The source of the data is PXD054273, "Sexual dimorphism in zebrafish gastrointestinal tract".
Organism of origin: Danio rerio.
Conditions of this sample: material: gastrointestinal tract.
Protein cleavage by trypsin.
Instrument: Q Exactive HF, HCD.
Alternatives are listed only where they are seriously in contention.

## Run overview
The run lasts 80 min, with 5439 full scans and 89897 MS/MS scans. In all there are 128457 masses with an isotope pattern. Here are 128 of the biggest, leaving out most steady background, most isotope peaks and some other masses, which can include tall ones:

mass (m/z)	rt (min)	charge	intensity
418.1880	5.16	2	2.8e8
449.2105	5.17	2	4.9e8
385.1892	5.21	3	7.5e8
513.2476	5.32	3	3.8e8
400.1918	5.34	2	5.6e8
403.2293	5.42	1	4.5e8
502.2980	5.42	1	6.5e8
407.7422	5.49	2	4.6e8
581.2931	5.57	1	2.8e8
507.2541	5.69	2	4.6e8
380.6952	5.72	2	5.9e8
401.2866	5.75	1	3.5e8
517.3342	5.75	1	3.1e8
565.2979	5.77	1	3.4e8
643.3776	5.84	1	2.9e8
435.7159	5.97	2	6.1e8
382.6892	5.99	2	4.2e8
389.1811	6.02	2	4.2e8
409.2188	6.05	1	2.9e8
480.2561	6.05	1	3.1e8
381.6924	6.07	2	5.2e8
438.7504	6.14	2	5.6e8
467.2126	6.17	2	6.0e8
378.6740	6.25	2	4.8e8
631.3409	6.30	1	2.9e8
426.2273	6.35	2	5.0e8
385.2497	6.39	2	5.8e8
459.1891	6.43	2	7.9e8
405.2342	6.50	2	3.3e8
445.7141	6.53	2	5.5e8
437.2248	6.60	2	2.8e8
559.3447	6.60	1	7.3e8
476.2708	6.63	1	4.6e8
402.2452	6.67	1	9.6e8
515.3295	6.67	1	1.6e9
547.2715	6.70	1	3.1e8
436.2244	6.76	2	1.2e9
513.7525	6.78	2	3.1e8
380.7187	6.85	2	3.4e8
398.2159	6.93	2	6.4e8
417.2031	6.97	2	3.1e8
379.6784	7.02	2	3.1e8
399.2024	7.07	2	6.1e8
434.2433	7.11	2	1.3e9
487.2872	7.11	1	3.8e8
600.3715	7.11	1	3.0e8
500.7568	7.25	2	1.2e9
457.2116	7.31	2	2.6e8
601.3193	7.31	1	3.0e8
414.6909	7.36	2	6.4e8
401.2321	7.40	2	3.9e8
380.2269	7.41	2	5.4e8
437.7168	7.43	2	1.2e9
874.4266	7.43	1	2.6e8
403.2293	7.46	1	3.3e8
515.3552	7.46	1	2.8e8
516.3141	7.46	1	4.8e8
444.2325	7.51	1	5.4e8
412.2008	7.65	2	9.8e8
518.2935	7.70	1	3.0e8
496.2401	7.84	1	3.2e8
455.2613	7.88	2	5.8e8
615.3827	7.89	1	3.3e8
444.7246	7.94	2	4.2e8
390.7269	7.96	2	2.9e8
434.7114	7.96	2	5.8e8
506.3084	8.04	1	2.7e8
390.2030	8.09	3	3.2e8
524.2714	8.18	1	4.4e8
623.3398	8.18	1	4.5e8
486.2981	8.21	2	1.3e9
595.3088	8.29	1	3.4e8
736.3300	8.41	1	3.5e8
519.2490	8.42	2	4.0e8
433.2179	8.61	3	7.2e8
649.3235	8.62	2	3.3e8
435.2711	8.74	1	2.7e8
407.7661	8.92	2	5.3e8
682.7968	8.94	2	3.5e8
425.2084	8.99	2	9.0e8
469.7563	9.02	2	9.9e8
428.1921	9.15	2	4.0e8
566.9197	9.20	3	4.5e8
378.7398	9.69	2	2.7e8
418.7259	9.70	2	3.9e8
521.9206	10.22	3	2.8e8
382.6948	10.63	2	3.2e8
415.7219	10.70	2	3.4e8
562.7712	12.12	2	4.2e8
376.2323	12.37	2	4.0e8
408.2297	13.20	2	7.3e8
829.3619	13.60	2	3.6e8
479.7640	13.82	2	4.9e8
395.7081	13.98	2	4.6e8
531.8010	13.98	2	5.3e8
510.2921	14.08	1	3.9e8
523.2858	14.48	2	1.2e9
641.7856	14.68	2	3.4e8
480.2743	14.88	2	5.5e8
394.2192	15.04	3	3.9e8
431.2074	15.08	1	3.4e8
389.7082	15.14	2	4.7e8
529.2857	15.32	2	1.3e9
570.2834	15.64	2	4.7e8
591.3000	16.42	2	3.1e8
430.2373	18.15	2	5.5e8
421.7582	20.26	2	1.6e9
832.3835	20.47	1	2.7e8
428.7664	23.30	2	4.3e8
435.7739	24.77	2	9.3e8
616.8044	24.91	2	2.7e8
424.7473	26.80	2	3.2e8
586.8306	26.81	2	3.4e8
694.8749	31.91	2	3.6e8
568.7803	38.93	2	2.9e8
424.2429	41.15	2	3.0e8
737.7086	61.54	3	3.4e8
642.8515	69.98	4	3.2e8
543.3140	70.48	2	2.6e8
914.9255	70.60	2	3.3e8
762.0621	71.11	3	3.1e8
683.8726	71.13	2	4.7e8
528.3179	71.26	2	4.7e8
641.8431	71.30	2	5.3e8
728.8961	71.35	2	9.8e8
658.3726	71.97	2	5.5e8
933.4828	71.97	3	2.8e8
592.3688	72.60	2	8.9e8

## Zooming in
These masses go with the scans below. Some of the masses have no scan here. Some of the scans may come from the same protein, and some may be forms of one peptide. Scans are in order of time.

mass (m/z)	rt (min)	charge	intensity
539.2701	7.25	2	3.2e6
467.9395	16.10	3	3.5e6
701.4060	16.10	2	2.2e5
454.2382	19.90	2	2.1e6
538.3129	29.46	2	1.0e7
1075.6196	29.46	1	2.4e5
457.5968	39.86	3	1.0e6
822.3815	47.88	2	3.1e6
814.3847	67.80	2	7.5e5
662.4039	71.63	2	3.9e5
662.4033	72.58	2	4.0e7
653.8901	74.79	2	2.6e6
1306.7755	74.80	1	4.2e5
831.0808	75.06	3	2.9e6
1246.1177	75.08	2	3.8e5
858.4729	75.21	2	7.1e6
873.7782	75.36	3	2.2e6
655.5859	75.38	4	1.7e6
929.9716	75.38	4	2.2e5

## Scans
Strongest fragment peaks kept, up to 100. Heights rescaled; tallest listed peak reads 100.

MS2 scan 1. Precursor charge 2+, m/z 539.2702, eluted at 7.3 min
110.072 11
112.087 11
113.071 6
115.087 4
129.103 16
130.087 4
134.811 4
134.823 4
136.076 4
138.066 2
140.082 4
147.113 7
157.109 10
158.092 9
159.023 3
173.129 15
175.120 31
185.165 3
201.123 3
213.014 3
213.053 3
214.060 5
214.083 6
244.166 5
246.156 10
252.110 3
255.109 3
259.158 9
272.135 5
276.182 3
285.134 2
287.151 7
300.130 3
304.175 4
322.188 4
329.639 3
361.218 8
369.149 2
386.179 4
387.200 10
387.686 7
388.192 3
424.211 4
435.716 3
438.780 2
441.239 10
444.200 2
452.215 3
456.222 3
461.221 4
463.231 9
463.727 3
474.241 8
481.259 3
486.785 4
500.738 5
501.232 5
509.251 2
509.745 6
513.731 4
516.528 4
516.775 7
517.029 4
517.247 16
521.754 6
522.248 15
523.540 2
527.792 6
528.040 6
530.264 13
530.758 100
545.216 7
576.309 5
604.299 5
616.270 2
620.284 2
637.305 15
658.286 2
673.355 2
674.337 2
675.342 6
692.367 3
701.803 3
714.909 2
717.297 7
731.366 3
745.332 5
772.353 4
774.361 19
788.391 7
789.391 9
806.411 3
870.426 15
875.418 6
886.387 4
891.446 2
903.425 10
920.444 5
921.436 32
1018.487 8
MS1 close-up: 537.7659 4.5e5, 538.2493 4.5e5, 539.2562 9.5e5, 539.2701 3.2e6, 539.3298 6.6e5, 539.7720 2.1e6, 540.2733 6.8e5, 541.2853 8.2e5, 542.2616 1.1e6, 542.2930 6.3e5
Labelled peaks:
mz,ion
110.072,Imm-H
112.087,Imm-R-NH3
136.076,Imm-Y
157.109,y1-H2O
158.092,y1-NH3
175.120,y1
272.135,y2-NH3
276.182,a2
285.134,int. FH
287.151,b2-NH3
300.130,int. ANN
304.175,b2
386.179,y3-NH3
387.686,y6²⁺
424.211,b3-NH3
441.239,b3
452.215,b7²⁺
461.221,y7²⁺
474.241,y4
530.264,precursor-H2O²⁺
530.758,precursor-NH3²⁺
576.309,a4
604.299,b4
620.284,y5-NH3
637.305,y5
675.342,b5
772.353,b6-NH3
774.361,y6
789.391,b6
886.387,b7-NH3
903.425,b7
921.436,y7
ID: RFHYANNR
ID confidence: 99%
From: Venom phosphodiesterase CdcPDE (LOC100536156, A0AC58HZM9)

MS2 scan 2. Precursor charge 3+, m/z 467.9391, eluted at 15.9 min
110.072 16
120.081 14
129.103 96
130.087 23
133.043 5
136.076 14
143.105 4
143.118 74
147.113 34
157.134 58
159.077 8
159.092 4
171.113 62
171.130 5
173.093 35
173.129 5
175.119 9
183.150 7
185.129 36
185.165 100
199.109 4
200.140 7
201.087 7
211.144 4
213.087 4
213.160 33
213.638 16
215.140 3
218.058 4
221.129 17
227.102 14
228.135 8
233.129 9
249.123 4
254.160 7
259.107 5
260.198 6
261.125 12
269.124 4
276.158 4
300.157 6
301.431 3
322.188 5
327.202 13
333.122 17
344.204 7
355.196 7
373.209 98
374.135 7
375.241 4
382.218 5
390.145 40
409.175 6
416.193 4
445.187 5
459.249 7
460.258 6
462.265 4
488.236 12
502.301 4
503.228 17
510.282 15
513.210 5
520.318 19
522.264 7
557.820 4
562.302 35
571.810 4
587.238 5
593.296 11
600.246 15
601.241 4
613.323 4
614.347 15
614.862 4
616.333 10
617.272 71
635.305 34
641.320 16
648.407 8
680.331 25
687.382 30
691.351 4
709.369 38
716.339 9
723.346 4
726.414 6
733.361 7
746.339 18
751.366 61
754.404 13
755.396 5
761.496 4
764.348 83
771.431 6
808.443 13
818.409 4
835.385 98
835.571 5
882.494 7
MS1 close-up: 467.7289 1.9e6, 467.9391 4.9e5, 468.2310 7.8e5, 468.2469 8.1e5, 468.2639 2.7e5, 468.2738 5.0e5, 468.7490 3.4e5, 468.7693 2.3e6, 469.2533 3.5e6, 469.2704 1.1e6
Labelled peaks:
mz,ion
129.103,y1-H2O
130.087,y1-NH3
136.076,Imm-Y
147.113,y1
254.160,b2
260.198,y2
382.218,b3
462.265,precursor-NH3³⁺
502.301,y4-H2O
510.282,b4
520.318,y4
571.810,b9²⁺
613.323,a5
641.320,b5
648.407,y5
726.414,a6
754.404,b6
761.496,y6
882.494,b7
ID: RPQQMIKPYLK
ID confidence: 90%
From: Venom phosphodiesterase CdcPDE (LOC100536156, A0AC58HZM9)
Likely co-fragmented peptide: VAEFDPEK, 2+, precursor 467.73. Ions: b2 171.113, y2 276.158, b3 300.157, y3 373.209, y4 488.236, y5 635.305, y6 764.348, y7 835.385

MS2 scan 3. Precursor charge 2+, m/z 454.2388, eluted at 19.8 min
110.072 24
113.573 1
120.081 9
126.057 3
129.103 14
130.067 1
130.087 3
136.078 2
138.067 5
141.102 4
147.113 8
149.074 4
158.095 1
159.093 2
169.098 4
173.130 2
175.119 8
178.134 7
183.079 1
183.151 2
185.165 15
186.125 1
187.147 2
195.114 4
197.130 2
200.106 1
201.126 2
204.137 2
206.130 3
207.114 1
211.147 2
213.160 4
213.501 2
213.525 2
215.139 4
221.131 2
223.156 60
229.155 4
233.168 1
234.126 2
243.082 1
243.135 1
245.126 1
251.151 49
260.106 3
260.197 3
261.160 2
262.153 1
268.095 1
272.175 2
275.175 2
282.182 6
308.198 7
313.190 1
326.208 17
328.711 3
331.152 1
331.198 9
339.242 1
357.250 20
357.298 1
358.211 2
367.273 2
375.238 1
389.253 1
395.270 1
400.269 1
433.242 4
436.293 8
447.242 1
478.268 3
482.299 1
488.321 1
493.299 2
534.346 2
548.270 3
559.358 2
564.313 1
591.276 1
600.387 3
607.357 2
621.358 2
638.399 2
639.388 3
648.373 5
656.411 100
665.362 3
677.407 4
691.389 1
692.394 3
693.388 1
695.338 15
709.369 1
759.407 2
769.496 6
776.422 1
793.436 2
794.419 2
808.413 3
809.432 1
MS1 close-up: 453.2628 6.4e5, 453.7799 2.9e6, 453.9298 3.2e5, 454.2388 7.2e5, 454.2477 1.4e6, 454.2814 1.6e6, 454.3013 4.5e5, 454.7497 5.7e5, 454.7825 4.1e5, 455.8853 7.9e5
Labelled peaks:
mz,ion
120.081,Imm-F
129.103,y1-H2O
130.087,y1-NH3
147.113,y1
243.082,b2-NH3
260.106,b2
313.190,y3-H2O
331.198,y3
478.268,y4
648.373,y6
759.407,y7-NH3
ID: MQAVFPSK
ID confidence: 70%
Alternative assignments: another sequence or form (prob. 30%)
From: Venom phosphodiesterase CdcPDE (LOC100536156, A0AC58HZM9), if the peptide is right

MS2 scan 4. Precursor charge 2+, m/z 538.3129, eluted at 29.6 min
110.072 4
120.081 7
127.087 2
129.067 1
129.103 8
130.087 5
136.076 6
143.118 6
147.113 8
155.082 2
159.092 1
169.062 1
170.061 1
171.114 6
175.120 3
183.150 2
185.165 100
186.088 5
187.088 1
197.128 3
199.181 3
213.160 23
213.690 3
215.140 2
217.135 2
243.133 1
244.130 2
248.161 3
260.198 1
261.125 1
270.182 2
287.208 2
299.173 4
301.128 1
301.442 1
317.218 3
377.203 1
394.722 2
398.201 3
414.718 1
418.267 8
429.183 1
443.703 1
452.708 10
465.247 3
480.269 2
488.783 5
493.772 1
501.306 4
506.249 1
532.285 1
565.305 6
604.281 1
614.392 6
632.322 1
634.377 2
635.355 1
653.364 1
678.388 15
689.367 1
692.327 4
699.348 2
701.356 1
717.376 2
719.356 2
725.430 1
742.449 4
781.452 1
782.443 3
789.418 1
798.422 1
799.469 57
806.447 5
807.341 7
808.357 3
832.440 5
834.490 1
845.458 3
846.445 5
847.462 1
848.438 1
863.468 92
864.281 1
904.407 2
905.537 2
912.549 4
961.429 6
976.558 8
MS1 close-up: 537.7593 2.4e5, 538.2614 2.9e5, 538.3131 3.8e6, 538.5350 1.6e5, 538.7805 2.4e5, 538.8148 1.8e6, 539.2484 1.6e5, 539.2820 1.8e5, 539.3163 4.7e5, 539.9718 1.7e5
Labelled peaks:
mz,ion
129.103,y1-H2O
130.087,y1-NH3
143.118,int. IG-CO
147.113,y1
171.114,int. IG
185.165,a2
186.088,int. GQ
213.160,b2
260.198,y2
261.125,int. LM[+15.9949]
270.182,b3
299.173,int. IGQ
317.218,y3
394.722,y7-H2O²⁺
418.267,y4
480.269,y9-NH3²⁺
488.783,y9²⁺
501.306,y5-CH4SO
565.305,y5
614.392,y6-CH4SO
678.388,y6
742.449,y7-CH4SO
789.418,y7-NH3
798.422,b8-H2O
799.469,y8-CH4SO
806.447,y7
845.458,y8-H2O
846.445,y8-NH3
863.468,y8
912.549,y9-CH4SO
976.558,y9
ID: VIGQLM[+15.9949]TGLK
ID confidence: 99%
From: Venom phosphodiesterase CdcPDE (LOC100536156, A0AC58HZM9)

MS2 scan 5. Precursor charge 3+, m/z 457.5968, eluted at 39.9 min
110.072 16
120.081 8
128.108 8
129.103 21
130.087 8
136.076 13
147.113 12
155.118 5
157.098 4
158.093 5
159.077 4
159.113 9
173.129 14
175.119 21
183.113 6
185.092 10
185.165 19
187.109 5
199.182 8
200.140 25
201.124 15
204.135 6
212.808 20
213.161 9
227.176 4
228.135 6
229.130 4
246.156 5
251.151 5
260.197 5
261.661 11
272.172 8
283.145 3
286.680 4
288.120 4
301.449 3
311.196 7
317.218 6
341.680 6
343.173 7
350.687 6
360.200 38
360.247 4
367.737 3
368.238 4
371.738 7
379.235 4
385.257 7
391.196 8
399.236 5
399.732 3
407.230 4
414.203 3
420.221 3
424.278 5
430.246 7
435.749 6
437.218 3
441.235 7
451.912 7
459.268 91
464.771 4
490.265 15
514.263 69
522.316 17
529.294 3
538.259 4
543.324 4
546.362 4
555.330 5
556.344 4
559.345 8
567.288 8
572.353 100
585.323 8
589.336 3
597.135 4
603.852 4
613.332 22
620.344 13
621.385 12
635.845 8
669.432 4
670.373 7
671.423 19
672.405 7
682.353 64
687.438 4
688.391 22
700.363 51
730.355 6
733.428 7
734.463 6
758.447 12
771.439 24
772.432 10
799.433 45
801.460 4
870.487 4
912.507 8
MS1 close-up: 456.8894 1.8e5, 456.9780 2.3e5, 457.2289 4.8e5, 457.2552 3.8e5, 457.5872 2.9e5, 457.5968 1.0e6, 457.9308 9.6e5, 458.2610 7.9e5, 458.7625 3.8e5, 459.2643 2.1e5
Labelled peaks:
mz,ion
158.093,y1-NH3
159.113,int. VS-CO
175.119,y1
185.165,int. VL-CO
187.109,int. VS
213.161,int. VL
229.130,y2-NH3
246.156,y2
286.680,y5²⁺
341.680,b6-H2O²⁺
343.173,y3-NH3
350.687,b6²⁺
360.200,y3
399.236,b3
459.268,y4
514.263,b4
555.330,y5-NH3
572.353,y5
613.332,b5
671.423,y6
682.353,b6-H2O
700.363,b6
758.447,y7
771.439,a7
799.433,b7
ID: RIEDVSVLVNAR
ID confidence: 99%
From: Venom phosphodiesterase CdcPDE (LOC100536156, A0AC58HZM9)

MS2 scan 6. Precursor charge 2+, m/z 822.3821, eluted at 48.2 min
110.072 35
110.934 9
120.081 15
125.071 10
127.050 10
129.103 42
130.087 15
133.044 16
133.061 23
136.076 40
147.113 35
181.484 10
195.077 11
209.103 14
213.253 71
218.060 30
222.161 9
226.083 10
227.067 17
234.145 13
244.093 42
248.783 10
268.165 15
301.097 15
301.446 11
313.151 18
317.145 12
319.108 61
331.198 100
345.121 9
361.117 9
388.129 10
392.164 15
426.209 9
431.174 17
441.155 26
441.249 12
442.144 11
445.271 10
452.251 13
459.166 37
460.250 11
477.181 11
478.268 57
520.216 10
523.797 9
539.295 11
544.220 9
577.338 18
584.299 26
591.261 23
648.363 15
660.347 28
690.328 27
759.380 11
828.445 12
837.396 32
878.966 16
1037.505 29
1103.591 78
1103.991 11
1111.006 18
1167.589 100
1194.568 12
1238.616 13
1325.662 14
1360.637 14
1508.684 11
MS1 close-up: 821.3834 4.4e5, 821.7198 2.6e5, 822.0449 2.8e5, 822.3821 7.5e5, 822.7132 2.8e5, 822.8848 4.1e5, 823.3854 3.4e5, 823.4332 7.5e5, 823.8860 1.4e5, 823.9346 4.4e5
Labelled peaks:
mz,ion
120.081,Imm-F
129.103,y1-H2O
130.087,y1-NH3
133.044,a1
147.113,y1
218.060,b2
234.145,y2
301.097,b3-H2O
317.145,int. GTSA
319.108,b3
331.198,y3
388.129,b4-H2O
392.164,int. PFM[+15.9949]
459.166,b5-H2O
477.181,b5
478.268,y4
577.338,y5
584.299,y10²⁺
591.261,int. PFM[+15.9949]QA
690.328,int. PFM[+15.9949]QAV
1103.591,y10-CH4SO
1167.589,y10
1238.616,y11
1325.662,y12
ID: C[+57.0215]GTSAPFM[+15.9949]QAVFPSK
ID confidence: 99%
From: Venom phosphodiesterase CdcPDE (LOC100536156, A0AC58HZM9)

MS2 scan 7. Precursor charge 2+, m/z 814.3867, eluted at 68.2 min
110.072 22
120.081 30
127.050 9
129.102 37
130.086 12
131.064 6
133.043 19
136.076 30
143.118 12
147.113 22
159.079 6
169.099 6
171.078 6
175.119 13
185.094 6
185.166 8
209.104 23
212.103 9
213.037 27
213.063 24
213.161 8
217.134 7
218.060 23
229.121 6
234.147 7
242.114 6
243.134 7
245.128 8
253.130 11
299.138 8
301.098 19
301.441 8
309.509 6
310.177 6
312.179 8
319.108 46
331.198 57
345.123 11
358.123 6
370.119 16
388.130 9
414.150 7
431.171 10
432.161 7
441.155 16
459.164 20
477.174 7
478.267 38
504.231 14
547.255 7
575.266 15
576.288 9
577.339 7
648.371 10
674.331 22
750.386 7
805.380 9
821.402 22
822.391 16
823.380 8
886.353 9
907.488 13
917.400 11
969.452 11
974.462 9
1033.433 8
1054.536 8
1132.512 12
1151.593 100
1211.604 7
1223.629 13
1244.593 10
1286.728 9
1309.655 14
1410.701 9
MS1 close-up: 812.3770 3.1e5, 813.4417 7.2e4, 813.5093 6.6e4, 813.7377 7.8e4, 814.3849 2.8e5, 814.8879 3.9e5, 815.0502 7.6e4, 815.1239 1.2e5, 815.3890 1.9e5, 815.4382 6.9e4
Compared with scan 6, the neutral mass is about 15.99 Da lighter. Recurring here: scan 6's b2, b3, b5, y1, y2, y3, y4 and y5. Shifted by that mass: scan 6's y10 to 1151.593, y12 to 1309.655.
Labelled peaks:
mz,ion
120.081,Imm-F
129.102,y1-H2O
130.086,y1-NH3
133.043,a1
147.113,y1
159.079,int. GT
169.099,int. AP
185.094,int. PS
217.134,int. PF-CO
218.060,b2
234.147,y2
245.128,int. PF
301.098,b3-H2O
319.108,b3
331.198,y3
388.130,b4-H2O
459.164,b5-H2O
477.174,b5
478.267,y4
504.231,int. PFMQ
575.266,int. PFMQA
576.288,y10²⁺
577.339,y5
648.371,y6
674.331,int. PFMQAV
805.380,precursor-H2O²⁺
907.488,y8
1033.433,b10-H2O
1054.536,y9
1132.512,b11-H2O
1151.593,y10
1309.655,y12
1410.701,y13
ID: C[+57.0215]GTSAPFMQAVFPSK
ID confidence: 99%
From: Venom phosphodiesterase CdcPDE (LOC100536156, A0AC58HZM9)

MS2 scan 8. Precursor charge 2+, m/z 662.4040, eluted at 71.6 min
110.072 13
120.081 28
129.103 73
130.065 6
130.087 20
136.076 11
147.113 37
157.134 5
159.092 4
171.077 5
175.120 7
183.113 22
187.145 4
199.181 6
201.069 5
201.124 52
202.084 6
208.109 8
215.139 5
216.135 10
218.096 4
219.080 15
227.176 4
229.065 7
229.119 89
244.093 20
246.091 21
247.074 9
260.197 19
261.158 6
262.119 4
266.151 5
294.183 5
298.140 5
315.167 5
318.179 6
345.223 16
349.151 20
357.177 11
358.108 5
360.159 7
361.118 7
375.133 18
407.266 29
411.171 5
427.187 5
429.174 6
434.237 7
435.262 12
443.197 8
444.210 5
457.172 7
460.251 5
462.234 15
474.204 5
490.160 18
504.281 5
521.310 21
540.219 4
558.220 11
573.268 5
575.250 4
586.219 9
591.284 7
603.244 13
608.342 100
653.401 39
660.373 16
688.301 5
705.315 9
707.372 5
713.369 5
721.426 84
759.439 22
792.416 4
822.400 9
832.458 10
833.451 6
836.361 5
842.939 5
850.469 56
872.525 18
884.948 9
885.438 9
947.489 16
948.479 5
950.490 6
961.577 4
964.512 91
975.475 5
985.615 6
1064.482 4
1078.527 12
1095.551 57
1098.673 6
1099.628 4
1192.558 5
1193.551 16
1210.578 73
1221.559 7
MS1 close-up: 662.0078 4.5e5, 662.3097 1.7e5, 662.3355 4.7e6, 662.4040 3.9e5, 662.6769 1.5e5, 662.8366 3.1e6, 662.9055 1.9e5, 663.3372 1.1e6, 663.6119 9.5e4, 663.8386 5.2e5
Labelled peaks:
mz,ion
175.120,y1
208.109,b2-H2O
345.223,y3
435.262,b4-NH3
460.251,y4
653.401,precursor-H2O²⁺
660.373,y6
759.439,y7
872.525,y8
961.577,b9-H2O
985.615,y9
1098.673,y10
ID: QPLLLVSLDGLR
ID confidence: 90%
From: Venom phosphodiesterase CdcPDE (LOC100536156, A0AC58HZM9)

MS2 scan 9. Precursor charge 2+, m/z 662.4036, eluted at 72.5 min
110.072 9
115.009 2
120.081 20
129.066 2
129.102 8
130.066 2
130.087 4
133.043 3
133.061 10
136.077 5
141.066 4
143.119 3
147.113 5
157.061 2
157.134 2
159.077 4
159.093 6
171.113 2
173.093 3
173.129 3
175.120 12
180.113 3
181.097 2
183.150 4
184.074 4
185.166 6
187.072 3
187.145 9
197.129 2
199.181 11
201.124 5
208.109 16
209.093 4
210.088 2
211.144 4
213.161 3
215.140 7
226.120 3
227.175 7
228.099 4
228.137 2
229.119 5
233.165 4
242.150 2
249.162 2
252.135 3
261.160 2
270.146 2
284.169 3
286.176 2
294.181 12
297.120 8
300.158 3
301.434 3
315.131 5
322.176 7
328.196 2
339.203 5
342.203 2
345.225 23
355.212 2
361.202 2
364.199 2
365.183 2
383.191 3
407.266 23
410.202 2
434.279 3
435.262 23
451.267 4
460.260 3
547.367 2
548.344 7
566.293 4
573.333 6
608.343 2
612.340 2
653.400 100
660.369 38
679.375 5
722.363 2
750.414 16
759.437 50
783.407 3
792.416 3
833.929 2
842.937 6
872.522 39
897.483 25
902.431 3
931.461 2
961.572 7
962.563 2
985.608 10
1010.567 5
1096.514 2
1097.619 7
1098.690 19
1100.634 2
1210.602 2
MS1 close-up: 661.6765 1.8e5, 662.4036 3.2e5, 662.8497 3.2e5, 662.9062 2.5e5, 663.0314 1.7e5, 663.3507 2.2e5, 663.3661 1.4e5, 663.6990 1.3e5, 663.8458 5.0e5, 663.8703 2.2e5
The same precursor as scan 8. The peaks in common include that scan's y1, y3, y6, y7, y8, y9 and y10.
Labelled peaks:
mz,ion
143.119,int. GL-CO
171.113,int. GL
173.129,int. SL-CO
175.120,y1
183.150,int. PL-CO
185.166,int. LV-CO
199.181,int. LL-CO
201.124,int. SL
208.109,b2-H2O
209.093,b2-NH3
211.144,int. PL
213.161,int. LV
226.120,b2
227.175,int. LL
229.119,int. LD
322.176,b3-NH3
328.196,y3-NH3
339.203,b3
345.225,y3
434.279,b4-H2O
435.262,b4-NH3
547.367,b5-H2O
548.344,b5-NH3
573.333,y5
653.400,precursor-H2O²⁺
660.369,y6
759.437,y7
872.522,y8
961.572,b9-H2O
962.563,b9-NH3
985.608,y9
1098.690,y10
ID: QPLLLVSLDGLR
ID confidence: 99%
From: Venom phosphodiesterase CdcPDE (LOC100536156, A0AC58HZM9)

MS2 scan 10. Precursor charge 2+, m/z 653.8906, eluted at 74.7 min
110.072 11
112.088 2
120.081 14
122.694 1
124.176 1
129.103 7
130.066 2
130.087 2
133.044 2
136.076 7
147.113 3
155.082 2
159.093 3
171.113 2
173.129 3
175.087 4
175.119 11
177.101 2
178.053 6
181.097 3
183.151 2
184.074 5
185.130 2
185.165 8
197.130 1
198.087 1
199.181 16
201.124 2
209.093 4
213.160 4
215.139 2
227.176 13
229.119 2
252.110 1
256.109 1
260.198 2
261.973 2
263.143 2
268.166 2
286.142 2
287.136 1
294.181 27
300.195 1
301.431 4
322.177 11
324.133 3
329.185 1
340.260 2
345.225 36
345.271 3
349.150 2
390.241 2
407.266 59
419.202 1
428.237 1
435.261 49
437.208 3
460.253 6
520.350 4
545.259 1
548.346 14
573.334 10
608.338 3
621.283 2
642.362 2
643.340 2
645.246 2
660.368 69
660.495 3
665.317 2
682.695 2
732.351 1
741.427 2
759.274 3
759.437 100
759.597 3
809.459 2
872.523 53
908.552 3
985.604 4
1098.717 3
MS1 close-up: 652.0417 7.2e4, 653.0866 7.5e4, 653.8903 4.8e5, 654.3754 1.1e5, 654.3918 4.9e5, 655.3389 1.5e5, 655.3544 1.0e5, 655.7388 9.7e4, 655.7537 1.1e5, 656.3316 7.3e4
Compared with scan 9, the neutral mass is about 17.03 Da lighter. The peaks in common include that scan's y1, y3, y5, y6, y7, y8 and y9. Shifted by that mass: scan 9's b2 to 209.093, b3 to 322.177.
Labelled peaks:
mz,ion
112.088,Imm-R-NH3
171.113,int. GL
173.129,int. SL-CO
175.119,y1
181.097,a2
185.165,int. LV-CO
199.181,int. LL-CO
201.124,int. SL
209.093,b2
213.160,int. LV
227.176,int. LL
229.119,int. LD
286.142,int. LDG
294.181,a3
300.195,int. LVS
322.177,b3
340.260,int. LLL
345.225,y3
407.266,a4
435.261,b4
460.253,y4
520.350,a5
548.346,b5
573.334,y5
642.362,y6-H2O
643.340,y6-NH3
660.368,y6
741.427,y7-H2O
759.437,y7
872.523,y8
985.604,y9
ID: [-17.0265]-QPLLLVSLDGLR
ID confidence: 99%
From: Venom phosphodiesterase CdcPDE (LOC100536156, A0AC58HZM9)

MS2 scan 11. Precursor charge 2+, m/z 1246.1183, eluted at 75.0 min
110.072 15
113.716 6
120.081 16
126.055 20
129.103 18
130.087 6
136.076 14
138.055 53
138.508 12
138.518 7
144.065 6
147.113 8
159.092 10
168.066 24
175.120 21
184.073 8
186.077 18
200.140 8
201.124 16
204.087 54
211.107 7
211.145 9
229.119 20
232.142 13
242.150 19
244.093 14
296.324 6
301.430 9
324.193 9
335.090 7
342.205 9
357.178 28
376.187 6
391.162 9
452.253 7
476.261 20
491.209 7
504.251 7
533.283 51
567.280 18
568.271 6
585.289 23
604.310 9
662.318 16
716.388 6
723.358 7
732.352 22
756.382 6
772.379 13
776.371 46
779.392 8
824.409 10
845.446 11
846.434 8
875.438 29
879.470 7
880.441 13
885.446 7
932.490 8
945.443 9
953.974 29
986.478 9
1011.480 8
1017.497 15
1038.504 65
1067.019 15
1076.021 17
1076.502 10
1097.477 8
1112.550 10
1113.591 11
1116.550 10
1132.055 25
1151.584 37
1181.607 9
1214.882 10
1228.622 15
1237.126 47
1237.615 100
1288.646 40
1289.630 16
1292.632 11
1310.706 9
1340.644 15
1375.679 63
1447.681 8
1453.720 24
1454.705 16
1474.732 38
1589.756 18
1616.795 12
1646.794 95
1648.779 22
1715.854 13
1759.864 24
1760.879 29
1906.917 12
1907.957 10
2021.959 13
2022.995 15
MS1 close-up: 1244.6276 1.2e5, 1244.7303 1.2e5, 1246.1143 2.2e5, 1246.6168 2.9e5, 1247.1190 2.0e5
Labelled peaks:
mz,ion
110.072,Imm-H
120.081,Imm-F
136.076,Imm-Y
175.120,y1
201.124,a2
211.107,b2-H2O
229.119,b2
232.142,y2
242.150,int. LQ
244.093,int. QD
324.193,b3-H2O
342.205,b3
357.178,int. LQD
376.187,int. DFI
391.162,int. QDF
452.253,b4-H2O
476.261,y4
533.283,y5
567.280,b5-H2O
568.271,b5-NH3
585.289,b5
662.318,y6
732.352,b6
776.371,y7
845.446,b7
875.438,y8
880.441,y16²⁺
885.446,b8-NH3
953.974,y17²⁺
1011.480,y18²⁺
1017.497,b9
1038.504,y9
1067.019,y19-NH3²⁺
1116.550,b10
1132.055,y20²⁺
1151.584,y10
1181.607,y21²⁺
1237.126,precursor-H2O²⁺
1237.615,precursor-NH3²⁺
1288.646,y11
1340.644,b12
1375.679,y12
1453.720,b13
1474.732,y13
1589.756,y14
1616.795,b14
1646.794,y15
1715.854,b15
1759.864,y16
1760.879,y16+i
1906.917,y17
2021.959,y18
ID: EVLQDFIGDVSHLYVNEGPFGR
ID confidence: 99%
From: Venom phosphodiesterase CdcPDE (LOC100536156, A0AC58HZM9)

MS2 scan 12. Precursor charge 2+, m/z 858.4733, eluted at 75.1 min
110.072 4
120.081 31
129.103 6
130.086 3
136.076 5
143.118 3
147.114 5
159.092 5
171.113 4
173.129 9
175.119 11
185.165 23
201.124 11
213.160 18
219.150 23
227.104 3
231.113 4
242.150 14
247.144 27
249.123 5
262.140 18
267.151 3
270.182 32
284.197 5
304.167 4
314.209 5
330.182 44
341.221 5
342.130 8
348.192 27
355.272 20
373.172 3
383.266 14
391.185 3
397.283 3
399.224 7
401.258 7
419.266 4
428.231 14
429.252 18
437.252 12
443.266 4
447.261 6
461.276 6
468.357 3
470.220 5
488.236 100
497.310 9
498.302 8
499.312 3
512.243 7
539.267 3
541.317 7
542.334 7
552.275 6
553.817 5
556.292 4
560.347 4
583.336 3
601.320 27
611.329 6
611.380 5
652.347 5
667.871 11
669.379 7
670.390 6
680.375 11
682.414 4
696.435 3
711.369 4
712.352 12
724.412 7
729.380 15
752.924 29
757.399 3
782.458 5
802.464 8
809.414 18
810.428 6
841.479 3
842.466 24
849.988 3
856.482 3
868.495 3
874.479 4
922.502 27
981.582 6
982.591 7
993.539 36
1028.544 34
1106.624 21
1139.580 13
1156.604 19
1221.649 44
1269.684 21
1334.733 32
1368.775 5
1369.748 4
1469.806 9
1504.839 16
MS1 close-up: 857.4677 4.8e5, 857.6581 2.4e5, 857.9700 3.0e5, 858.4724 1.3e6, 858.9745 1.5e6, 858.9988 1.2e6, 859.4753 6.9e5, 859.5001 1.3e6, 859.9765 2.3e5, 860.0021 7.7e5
Labelled peaks:
mz,ion
120.081,Imm-F
129.103,y1-H2O
130.086,y1-NH3
147.114,y1
159.092,Imm-W
173.129,int. TV-CO
201.124,int. TV
219.150,a2
227.104,int. PE
231.113,int. FT-H2O
242.150,int. LQ
247.144,b2
249.123,int. FT
262.140,y2
314.209,int. TVL
330.182,b3-H2O
341.221,int. VLQ
342.130,int. PED
348.192,b3
373.172,y3-H2O
391.185,y3
419.266,a4
428.231,int. LQW
429.252,b4-H2O
447.261,b4
461.276,int. FTVL
488.236,y4
541.317,int. LQWL
542.334,b5-H2O
556.292,int. QWLQ
560.347,b5
601.320,y5
670.390,b6-H2O
711.369,y6-H2O
712.352,y6-NH3
729.380,y6
842.466,y7
856.482,b7-H2O
874.479,b7
1028.544,y8
1139.580,y9-NH3
1156.604,y9
1269.684,y10
1469.806,y12
ID: VFTVLQWLQLPEDK
ID confidence: 99%
From: Venom phosphodiesterase CdcPDE (LOC100536156, A0AC58HZM9)
Likely co-fragmented peptide: LVGLLDLALEKDYVR, 2+, precursor 859.00. Ions: y1 175.119, b2 213.160, b3 270.182, b4 383.266, y3 437.252, b6 611.380, y5 680.375, y6 809.414, y7 922.502, y8 993.539, y9 1106.624, y10 1221.649, y11 1334.733, y13 1504.839

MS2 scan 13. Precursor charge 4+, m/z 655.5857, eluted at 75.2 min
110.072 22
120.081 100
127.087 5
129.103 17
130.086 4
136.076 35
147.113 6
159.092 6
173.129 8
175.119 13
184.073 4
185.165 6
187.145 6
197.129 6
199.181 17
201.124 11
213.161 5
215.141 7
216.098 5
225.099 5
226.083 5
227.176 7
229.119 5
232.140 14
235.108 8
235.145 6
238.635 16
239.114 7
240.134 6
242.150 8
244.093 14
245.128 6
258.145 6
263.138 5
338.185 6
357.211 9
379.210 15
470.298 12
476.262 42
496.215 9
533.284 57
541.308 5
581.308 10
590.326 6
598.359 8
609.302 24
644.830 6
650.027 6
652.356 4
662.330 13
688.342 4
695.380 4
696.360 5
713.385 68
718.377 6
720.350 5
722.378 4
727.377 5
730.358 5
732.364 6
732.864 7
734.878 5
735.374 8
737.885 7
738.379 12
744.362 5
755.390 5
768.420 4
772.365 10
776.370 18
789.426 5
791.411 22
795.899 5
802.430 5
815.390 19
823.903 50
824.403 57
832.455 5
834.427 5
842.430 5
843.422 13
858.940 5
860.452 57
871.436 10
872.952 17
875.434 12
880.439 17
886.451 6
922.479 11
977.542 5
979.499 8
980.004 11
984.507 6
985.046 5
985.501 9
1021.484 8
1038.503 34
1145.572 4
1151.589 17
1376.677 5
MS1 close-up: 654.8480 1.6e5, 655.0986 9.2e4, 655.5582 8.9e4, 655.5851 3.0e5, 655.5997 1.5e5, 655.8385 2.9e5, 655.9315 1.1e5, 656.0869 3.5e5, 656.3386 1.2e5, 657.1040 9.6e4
Compared with scan 11, the neutral mass is about 128.09 Da heavier. Shared peaks include scan 11's y4, y5, y6, y7, y8, y9, y10 and y16²⁺. Moved by the same mass: that scan's b2 to 357.211 (b3 here), b3 to 470.298 (b4 here), b5 to 713.385 (b6 here), b6 to 860.452 (b7 here).
Labelled peaks:
mz,ion
110.072,Imm-H
120.081,Imm-F
136.076,Imm-Y
175.119,y1
185.165,int. VL-CO
201.124,int. EV-CO
213.161,int. VL
216.098,int. QD-CO
225.099,int. SH
229.119,int. EV
232.140,y2
235.145,int. YV-CO
238.635,y4²⁺
240.134,b2-H2O
242.150,int. LQ
244.093,int. QD
245.128,int. PF
258.145,b2
263.138,int. YV
338.185,int. SHL
357.211,b3
379.210,y3
470.298,b4
476.262,y4
533.284,y5
598.359,b5
644.830,y11²⁺
662.330,y6
688.342,y12²⁺
695.380,b6-H2O
696.360,b18³⁺
713.385,b6
734.878,b13²⁺
735.374,b13²⁺+i
737.885,y13²⁺
776.370,y7
791.411,b14²⁺
815.390,y15-NH3²⁺
823.903,y15²⁺
824.403,y15²⁺+i
832.455,a7
843.422,b7-NH3
860.452,b7
871.436,y16-H2O²⁺
872.952,b15²⁺
875.434,y8
880.439,y16²⁺
922.479,b16²⁺
979.499,b17²⁺
980.004,b17²⁺+i
1021.484,y9-NH3
1038.503,y9
1151.589,y10
ID: KEVLQDFIGDVSHLYVNEGPFGR
ID confidence: 99%
From: Venom phosphodiesterase CdcPDE (LOC100536156, A0AC58HZM9)

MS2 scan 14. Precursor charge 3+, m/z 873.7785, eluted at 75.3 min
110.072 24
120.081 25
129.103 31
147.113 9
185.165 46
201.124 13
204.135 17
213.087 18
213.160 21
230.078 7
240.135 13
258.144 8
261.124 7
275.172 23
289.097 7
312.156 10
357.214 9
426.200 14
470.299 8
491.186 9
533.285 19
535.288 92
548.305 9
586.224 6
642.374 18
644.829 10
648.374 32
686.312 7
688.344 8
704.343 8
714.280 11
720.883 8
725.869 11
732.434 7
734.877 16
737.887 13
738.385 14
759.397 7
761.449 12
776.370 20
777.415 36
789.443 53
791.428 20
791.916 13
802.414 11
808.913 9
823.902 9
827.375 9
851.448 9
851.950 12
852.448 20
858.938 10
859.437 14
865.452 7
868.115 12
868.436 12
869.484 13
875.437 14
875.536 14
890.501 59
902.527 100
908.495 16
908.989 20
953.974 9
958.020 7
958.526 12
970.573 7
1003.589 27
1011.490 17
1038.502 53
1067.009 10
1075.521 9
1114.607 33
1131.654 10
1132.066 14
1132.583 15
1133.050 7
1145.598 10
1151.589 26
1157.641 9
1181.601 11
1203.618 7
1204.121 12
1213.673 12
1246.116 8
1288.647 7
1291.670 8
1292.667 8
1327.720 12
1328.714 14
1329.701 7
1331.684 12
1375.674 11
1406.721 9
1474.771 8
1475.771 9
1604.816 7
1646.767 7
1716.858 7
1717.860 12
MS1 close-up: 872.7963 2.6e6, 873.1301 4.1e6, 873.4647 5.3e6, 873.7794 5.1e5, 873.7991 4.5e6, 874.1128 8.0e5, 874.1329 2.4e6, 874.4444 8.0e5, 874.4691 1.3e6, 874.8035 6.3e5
The same neutral mass as scan 13, at another charge and at about the same time. The peaks in common include scan 13's y7, y8, y9, y10, y11²⁺, y12²⁺, y13²⁺ and y15²⁺.
Labelled peaks:
mz,ion
110.072,Imm-H
120.081,Imm-F
240.135,b2-H2O
258.144,b2
357.214,b3
470.299,b4
533.285,y5
644.829,y11²⁺
688.344,y12²⁺
725.869,b13-H2O²⁺
734.877,b13²⁺
737.887,y13²⁺
738.385,y13²⁺+i
776.370,y7
791.428,b14²⁺
823.902,y15²⁺
868.115,precursor-NH3³⁺
875.437,y8
953.974,y17²⁺
1011.490,y18²⁺
1038.502,y9
1067.009,y19-NH3²⁺
1075.521,y19²⁺
1132.066,y20²⁺
1145.598,b10
1151.589,y10
1181.601,y21²⁺
1246.116,y22²⁺
1288.647,y11
1331.684,b12
1375.674,y12
ID: KEVLQDFIGDVSHLYVNEGPFGR
ID confidence: 99%
From: Venom phosphodiesterase CdcPDE (LOC100536156, A0AC58HZM9)

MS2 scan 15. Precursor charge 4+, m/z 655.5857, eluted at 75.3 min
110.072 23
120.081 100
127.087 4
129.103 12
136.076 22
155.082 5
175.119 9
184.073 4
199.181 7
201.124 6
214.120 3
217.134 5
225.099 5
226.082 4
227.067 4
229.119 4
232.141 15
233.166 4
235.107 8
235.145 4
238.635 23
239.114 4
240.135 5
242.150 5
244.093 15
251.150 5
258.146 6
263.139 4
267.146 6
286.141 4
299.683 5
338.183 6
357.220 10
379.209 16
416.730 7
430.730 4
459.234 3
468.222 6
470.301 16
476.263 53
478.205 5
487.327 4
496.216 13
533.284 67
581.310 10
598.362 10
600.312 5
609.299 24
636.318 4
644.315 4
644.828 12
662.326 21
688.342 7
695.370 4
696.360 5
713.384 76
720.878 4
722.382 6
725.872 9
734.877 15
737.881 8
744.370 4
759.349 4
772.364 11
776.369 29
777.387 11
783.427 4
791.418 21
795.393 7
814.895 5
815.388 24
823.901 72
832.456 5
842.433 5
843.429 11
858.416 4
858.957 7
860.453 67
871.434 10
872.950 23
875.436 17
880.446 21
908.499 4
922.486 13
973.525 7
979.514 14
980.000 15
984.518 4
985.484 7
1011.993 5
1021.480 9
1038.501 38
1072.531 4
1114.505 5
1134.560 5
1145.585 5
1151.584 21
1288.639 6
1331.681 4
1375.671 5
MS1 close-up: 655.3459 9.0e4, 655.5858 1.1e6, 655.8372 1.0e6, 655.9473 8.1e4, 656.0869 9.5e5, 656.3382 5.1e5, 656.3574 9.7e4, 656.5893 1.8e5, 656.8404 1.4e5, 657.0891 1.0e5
Same precursor as scan 13 and at about the same time. Recurring here: scan 13's y8, y9, y10, y11²⁺, y12²⁺, y13²⁺, y15²⁺ and y16²⁺.
Labelled peaks:
mz,ion
110.072,Imm-H
120.081,Imm-F
127.087,int. GP-CO
136.076,Imm-Y
155.082,int. GP
175.119,y1
201.124,int. EV-CO
214.120,int. VN
225.099,int. SH
229.119,int. EV
232.141,y2
235.145,int. YV-CO
238.635,y4²⁺
240.135,b2-H2O
242.150,int. LQ
244.093,int. QD
251.150,int. HL
258.146,b2
263.139,int. YV
267.146,y5²⁺
286.141,int. IGD
299.683,b5²⁺
338.183,int. SHL
357.220,b3
379.209,y3
430.730,b7²⁺
459.234,y12³⁺
470.301,b4
476.263,y4
533.284,y5
598.362,b5
636.318,y17³⁺
644.315,y6-H2O
644.828,y11²⁺
662.326,y6
688.342,y12²⁺
695.370,b6-H2O
696.360,b18³⁺
713.384,b6
725.872,b13-H2O²⁺
734.877,b13²⁺
737.881,y13²⁺
759.349,y7-NH3
776.369,y7
791.418,b14²⁺
795.393,y14²⁺
814.895,y15-H2O²⁺
815.388,y15-NH3²⁺
823.901,y15²⁺
832.456,a7
842.433,b7-H2O
843.429,b7-NH3
858.416,y8-NH3
860.453,b7
871.434,y16-H2O²⁺
872.950,b15²⁺
875.436,y8
880.446,y16²⁺
922.486,b16²⁺
973.525,b8
979.514,b17²⁺
1021.480,y9-NH3
1038.501,y9
1072.531,b19²⁺
1134.560,y10-NH3
1145.585,b10
1151.584,y10
1288.639,y11
1331.681,b12
1375.671,y12
ID: KEVLQDFIGDVSHLYVNEGPFGR
ID confidence: 99%
From: Venom phosphodiesterase CdcPDE (LOC100536156, A0AC58HZM9)

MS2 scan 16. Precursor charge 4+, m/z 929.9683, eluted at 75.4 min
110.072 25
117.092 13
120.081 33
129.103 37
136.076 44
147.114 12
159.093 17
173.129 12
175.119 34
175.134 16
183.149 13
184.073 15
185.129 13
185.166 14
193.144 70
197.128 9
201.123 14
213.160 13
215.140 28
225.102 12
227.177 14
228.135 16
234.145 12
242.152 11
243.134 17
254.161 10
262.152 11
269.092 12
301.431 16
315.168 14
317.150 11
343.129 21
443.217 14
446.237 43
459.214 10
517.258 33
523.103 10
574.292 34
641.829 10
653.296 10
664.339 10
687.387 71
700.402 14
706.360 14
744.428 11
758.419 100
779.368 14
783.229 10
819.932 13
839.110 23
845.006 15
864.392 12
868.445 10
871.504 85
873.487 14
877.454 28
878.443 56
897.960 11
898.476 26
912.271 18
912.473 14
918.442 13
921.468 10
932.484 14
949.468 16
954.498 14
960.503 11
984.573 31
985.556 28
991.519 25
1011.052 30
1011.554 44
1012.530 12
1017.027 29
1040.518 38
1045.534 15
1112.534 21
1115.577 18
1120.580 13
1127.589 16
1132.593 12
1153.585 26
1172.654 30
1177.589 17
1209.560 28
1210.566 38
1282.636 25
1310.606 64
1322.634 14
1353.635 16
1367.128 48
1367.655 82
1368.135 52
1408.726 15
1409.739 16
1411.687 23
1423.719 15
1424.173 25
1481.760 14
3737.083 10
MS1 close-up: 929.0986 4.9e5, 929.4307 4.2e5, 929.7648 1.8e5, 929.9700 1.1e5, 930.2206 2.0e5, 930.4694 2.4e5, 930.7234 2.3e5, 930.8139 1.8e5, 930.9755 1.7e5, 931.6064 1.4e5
Labelled peaks:
mz,ion
110.072,Imm-H
120.081,Imm-F
136.076,Imm-Y
175.119,y1
228.135,int. GGL
254.161,b2
315.168,int. SGGL
446.237,y4
574.292,y5
641.829,b10²⁺
687.387,y6
706.360,b11²⁺
758.419,y7
871.504,y8
877.454,b7
949.468,b27³⁺
960.503,y20²⁺
984.573,y9
1012.530,a8
1040.518,b8
1153.585,b9
1282.636,b10
1310.606,b25²⁺
1367.128,b26²⁺
1411.687,b11
ID: RPDFFTLYLEEPDSSGHSSGPVSGGLILALQGVDR
ID confidence: 90%
From: Venom phosphodiesterase CdcPDE (LOC100536156, A0AC58HZM9)

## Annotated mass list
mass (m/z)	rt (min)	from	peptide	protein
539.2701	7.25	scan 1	RFHYANNR	Venom phosphodiesterase CdcPDE (A0AC58HZM9)
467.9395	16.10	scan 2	RPQQMIKPYLK	Venom phosphodiesterase CdcPDE (A0AC58HZM9)
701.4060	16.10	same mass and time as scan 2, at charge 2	RPQQMIKPYLK	Venom phosphodiesterase CdcPDE (A0AC58HZM9)
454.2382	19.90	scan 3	MQAVFPSK (uncertain)	Venom phosphodiesterase CdcPDE (A0AC58HZM9), if the peptide is right
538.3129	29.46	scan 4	VIGQLM[+15.9949]TGLK	Venom phosphodiesterase CdcPDE (A0AC58HZM9)
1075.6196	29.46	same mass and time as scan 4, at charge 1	VIGQLM[+15.9949]TGLK	Venom phosphodiesterase CdcPDE (A0AC58HZM9)
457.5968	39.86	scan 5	RIEDVSVLVNAR	Venom phosphodiesterase CdcPDE (A0AC58HZM9)
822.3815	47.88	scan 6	C[+57.0215]GTSAPFM[+15.9949]QAVFPSK	Venom phosphodiesterase CdcPDE (A0AC58HZM9)
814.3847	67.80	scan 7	C[+57.0215]GTSAPFMQAVFPSK	Venom phosphodiesterase CdcPDE (A0AC58HZM9)
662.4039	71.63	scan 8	QPLLLVSLDGLR	Venom phosphodiesterase CdcPDE (A0AC58HZM9)
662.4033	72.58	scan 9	QPLLLVSLDGLR	Venom phosphodiesterase CdcPDE (A0AC58HZM9)
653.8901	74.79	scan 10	[-17.0265]-QPLLLVSLDGLR	Venom phosphodiesterase CdcPDE (A0AC58HZM9)
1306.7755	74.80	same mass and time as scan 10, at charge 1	[-17.0265]-QPLLLVSLDGLR	Venom phosphodiesterase CdcPDE (A0AC58HZM9)
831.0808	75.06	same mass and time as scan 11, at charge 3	EVLQDFIGDVSHLYVNEGPFGR	Venom phosphodiesterase CdcPDE (A0AC58HZM9)
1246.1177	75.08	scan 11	EVLQDFIGDVSHLYVNEGPFGR	Venom phosphodiesterase CdcPDE (A0AC58HZM9)
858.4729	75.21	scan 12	VFTVLQWLQLPEDK	Venom phosphodiesterase CdcPDE (A0AC58HZM9)
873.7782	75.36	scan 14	KEVLQDFIGDVSHLYVNEGPFGR	Venom phosphodiesterase CdcPDE (A0AC58HZM9)
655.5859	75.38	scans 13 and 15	KEVLQDFIGDVSHLYVNEGPFGR	Venom phosphodiesterase CdcPDE (A0AC58HZM9)
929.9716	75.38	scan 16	RPDFFTLYLEEPDSSGHSSGPVSGGLILALQGVDR	Venom phosphodiesterase CdcPDE (A0AC58HZM9)

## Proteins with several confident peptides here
- Scans 1, 2, 4, 5, 6, 7, 8, 9, 10, 11, 12, 13, 14, 15 and 16: 10 peptides of Venom phosphodiesterase CdcPDE (LOC100536156, A0AC58HZM9). These scans cover residues 154-165, 185-199, 294-352, 378-400, 423-433 and 439-458 of its 857 residues. Scan 3 may belong here too.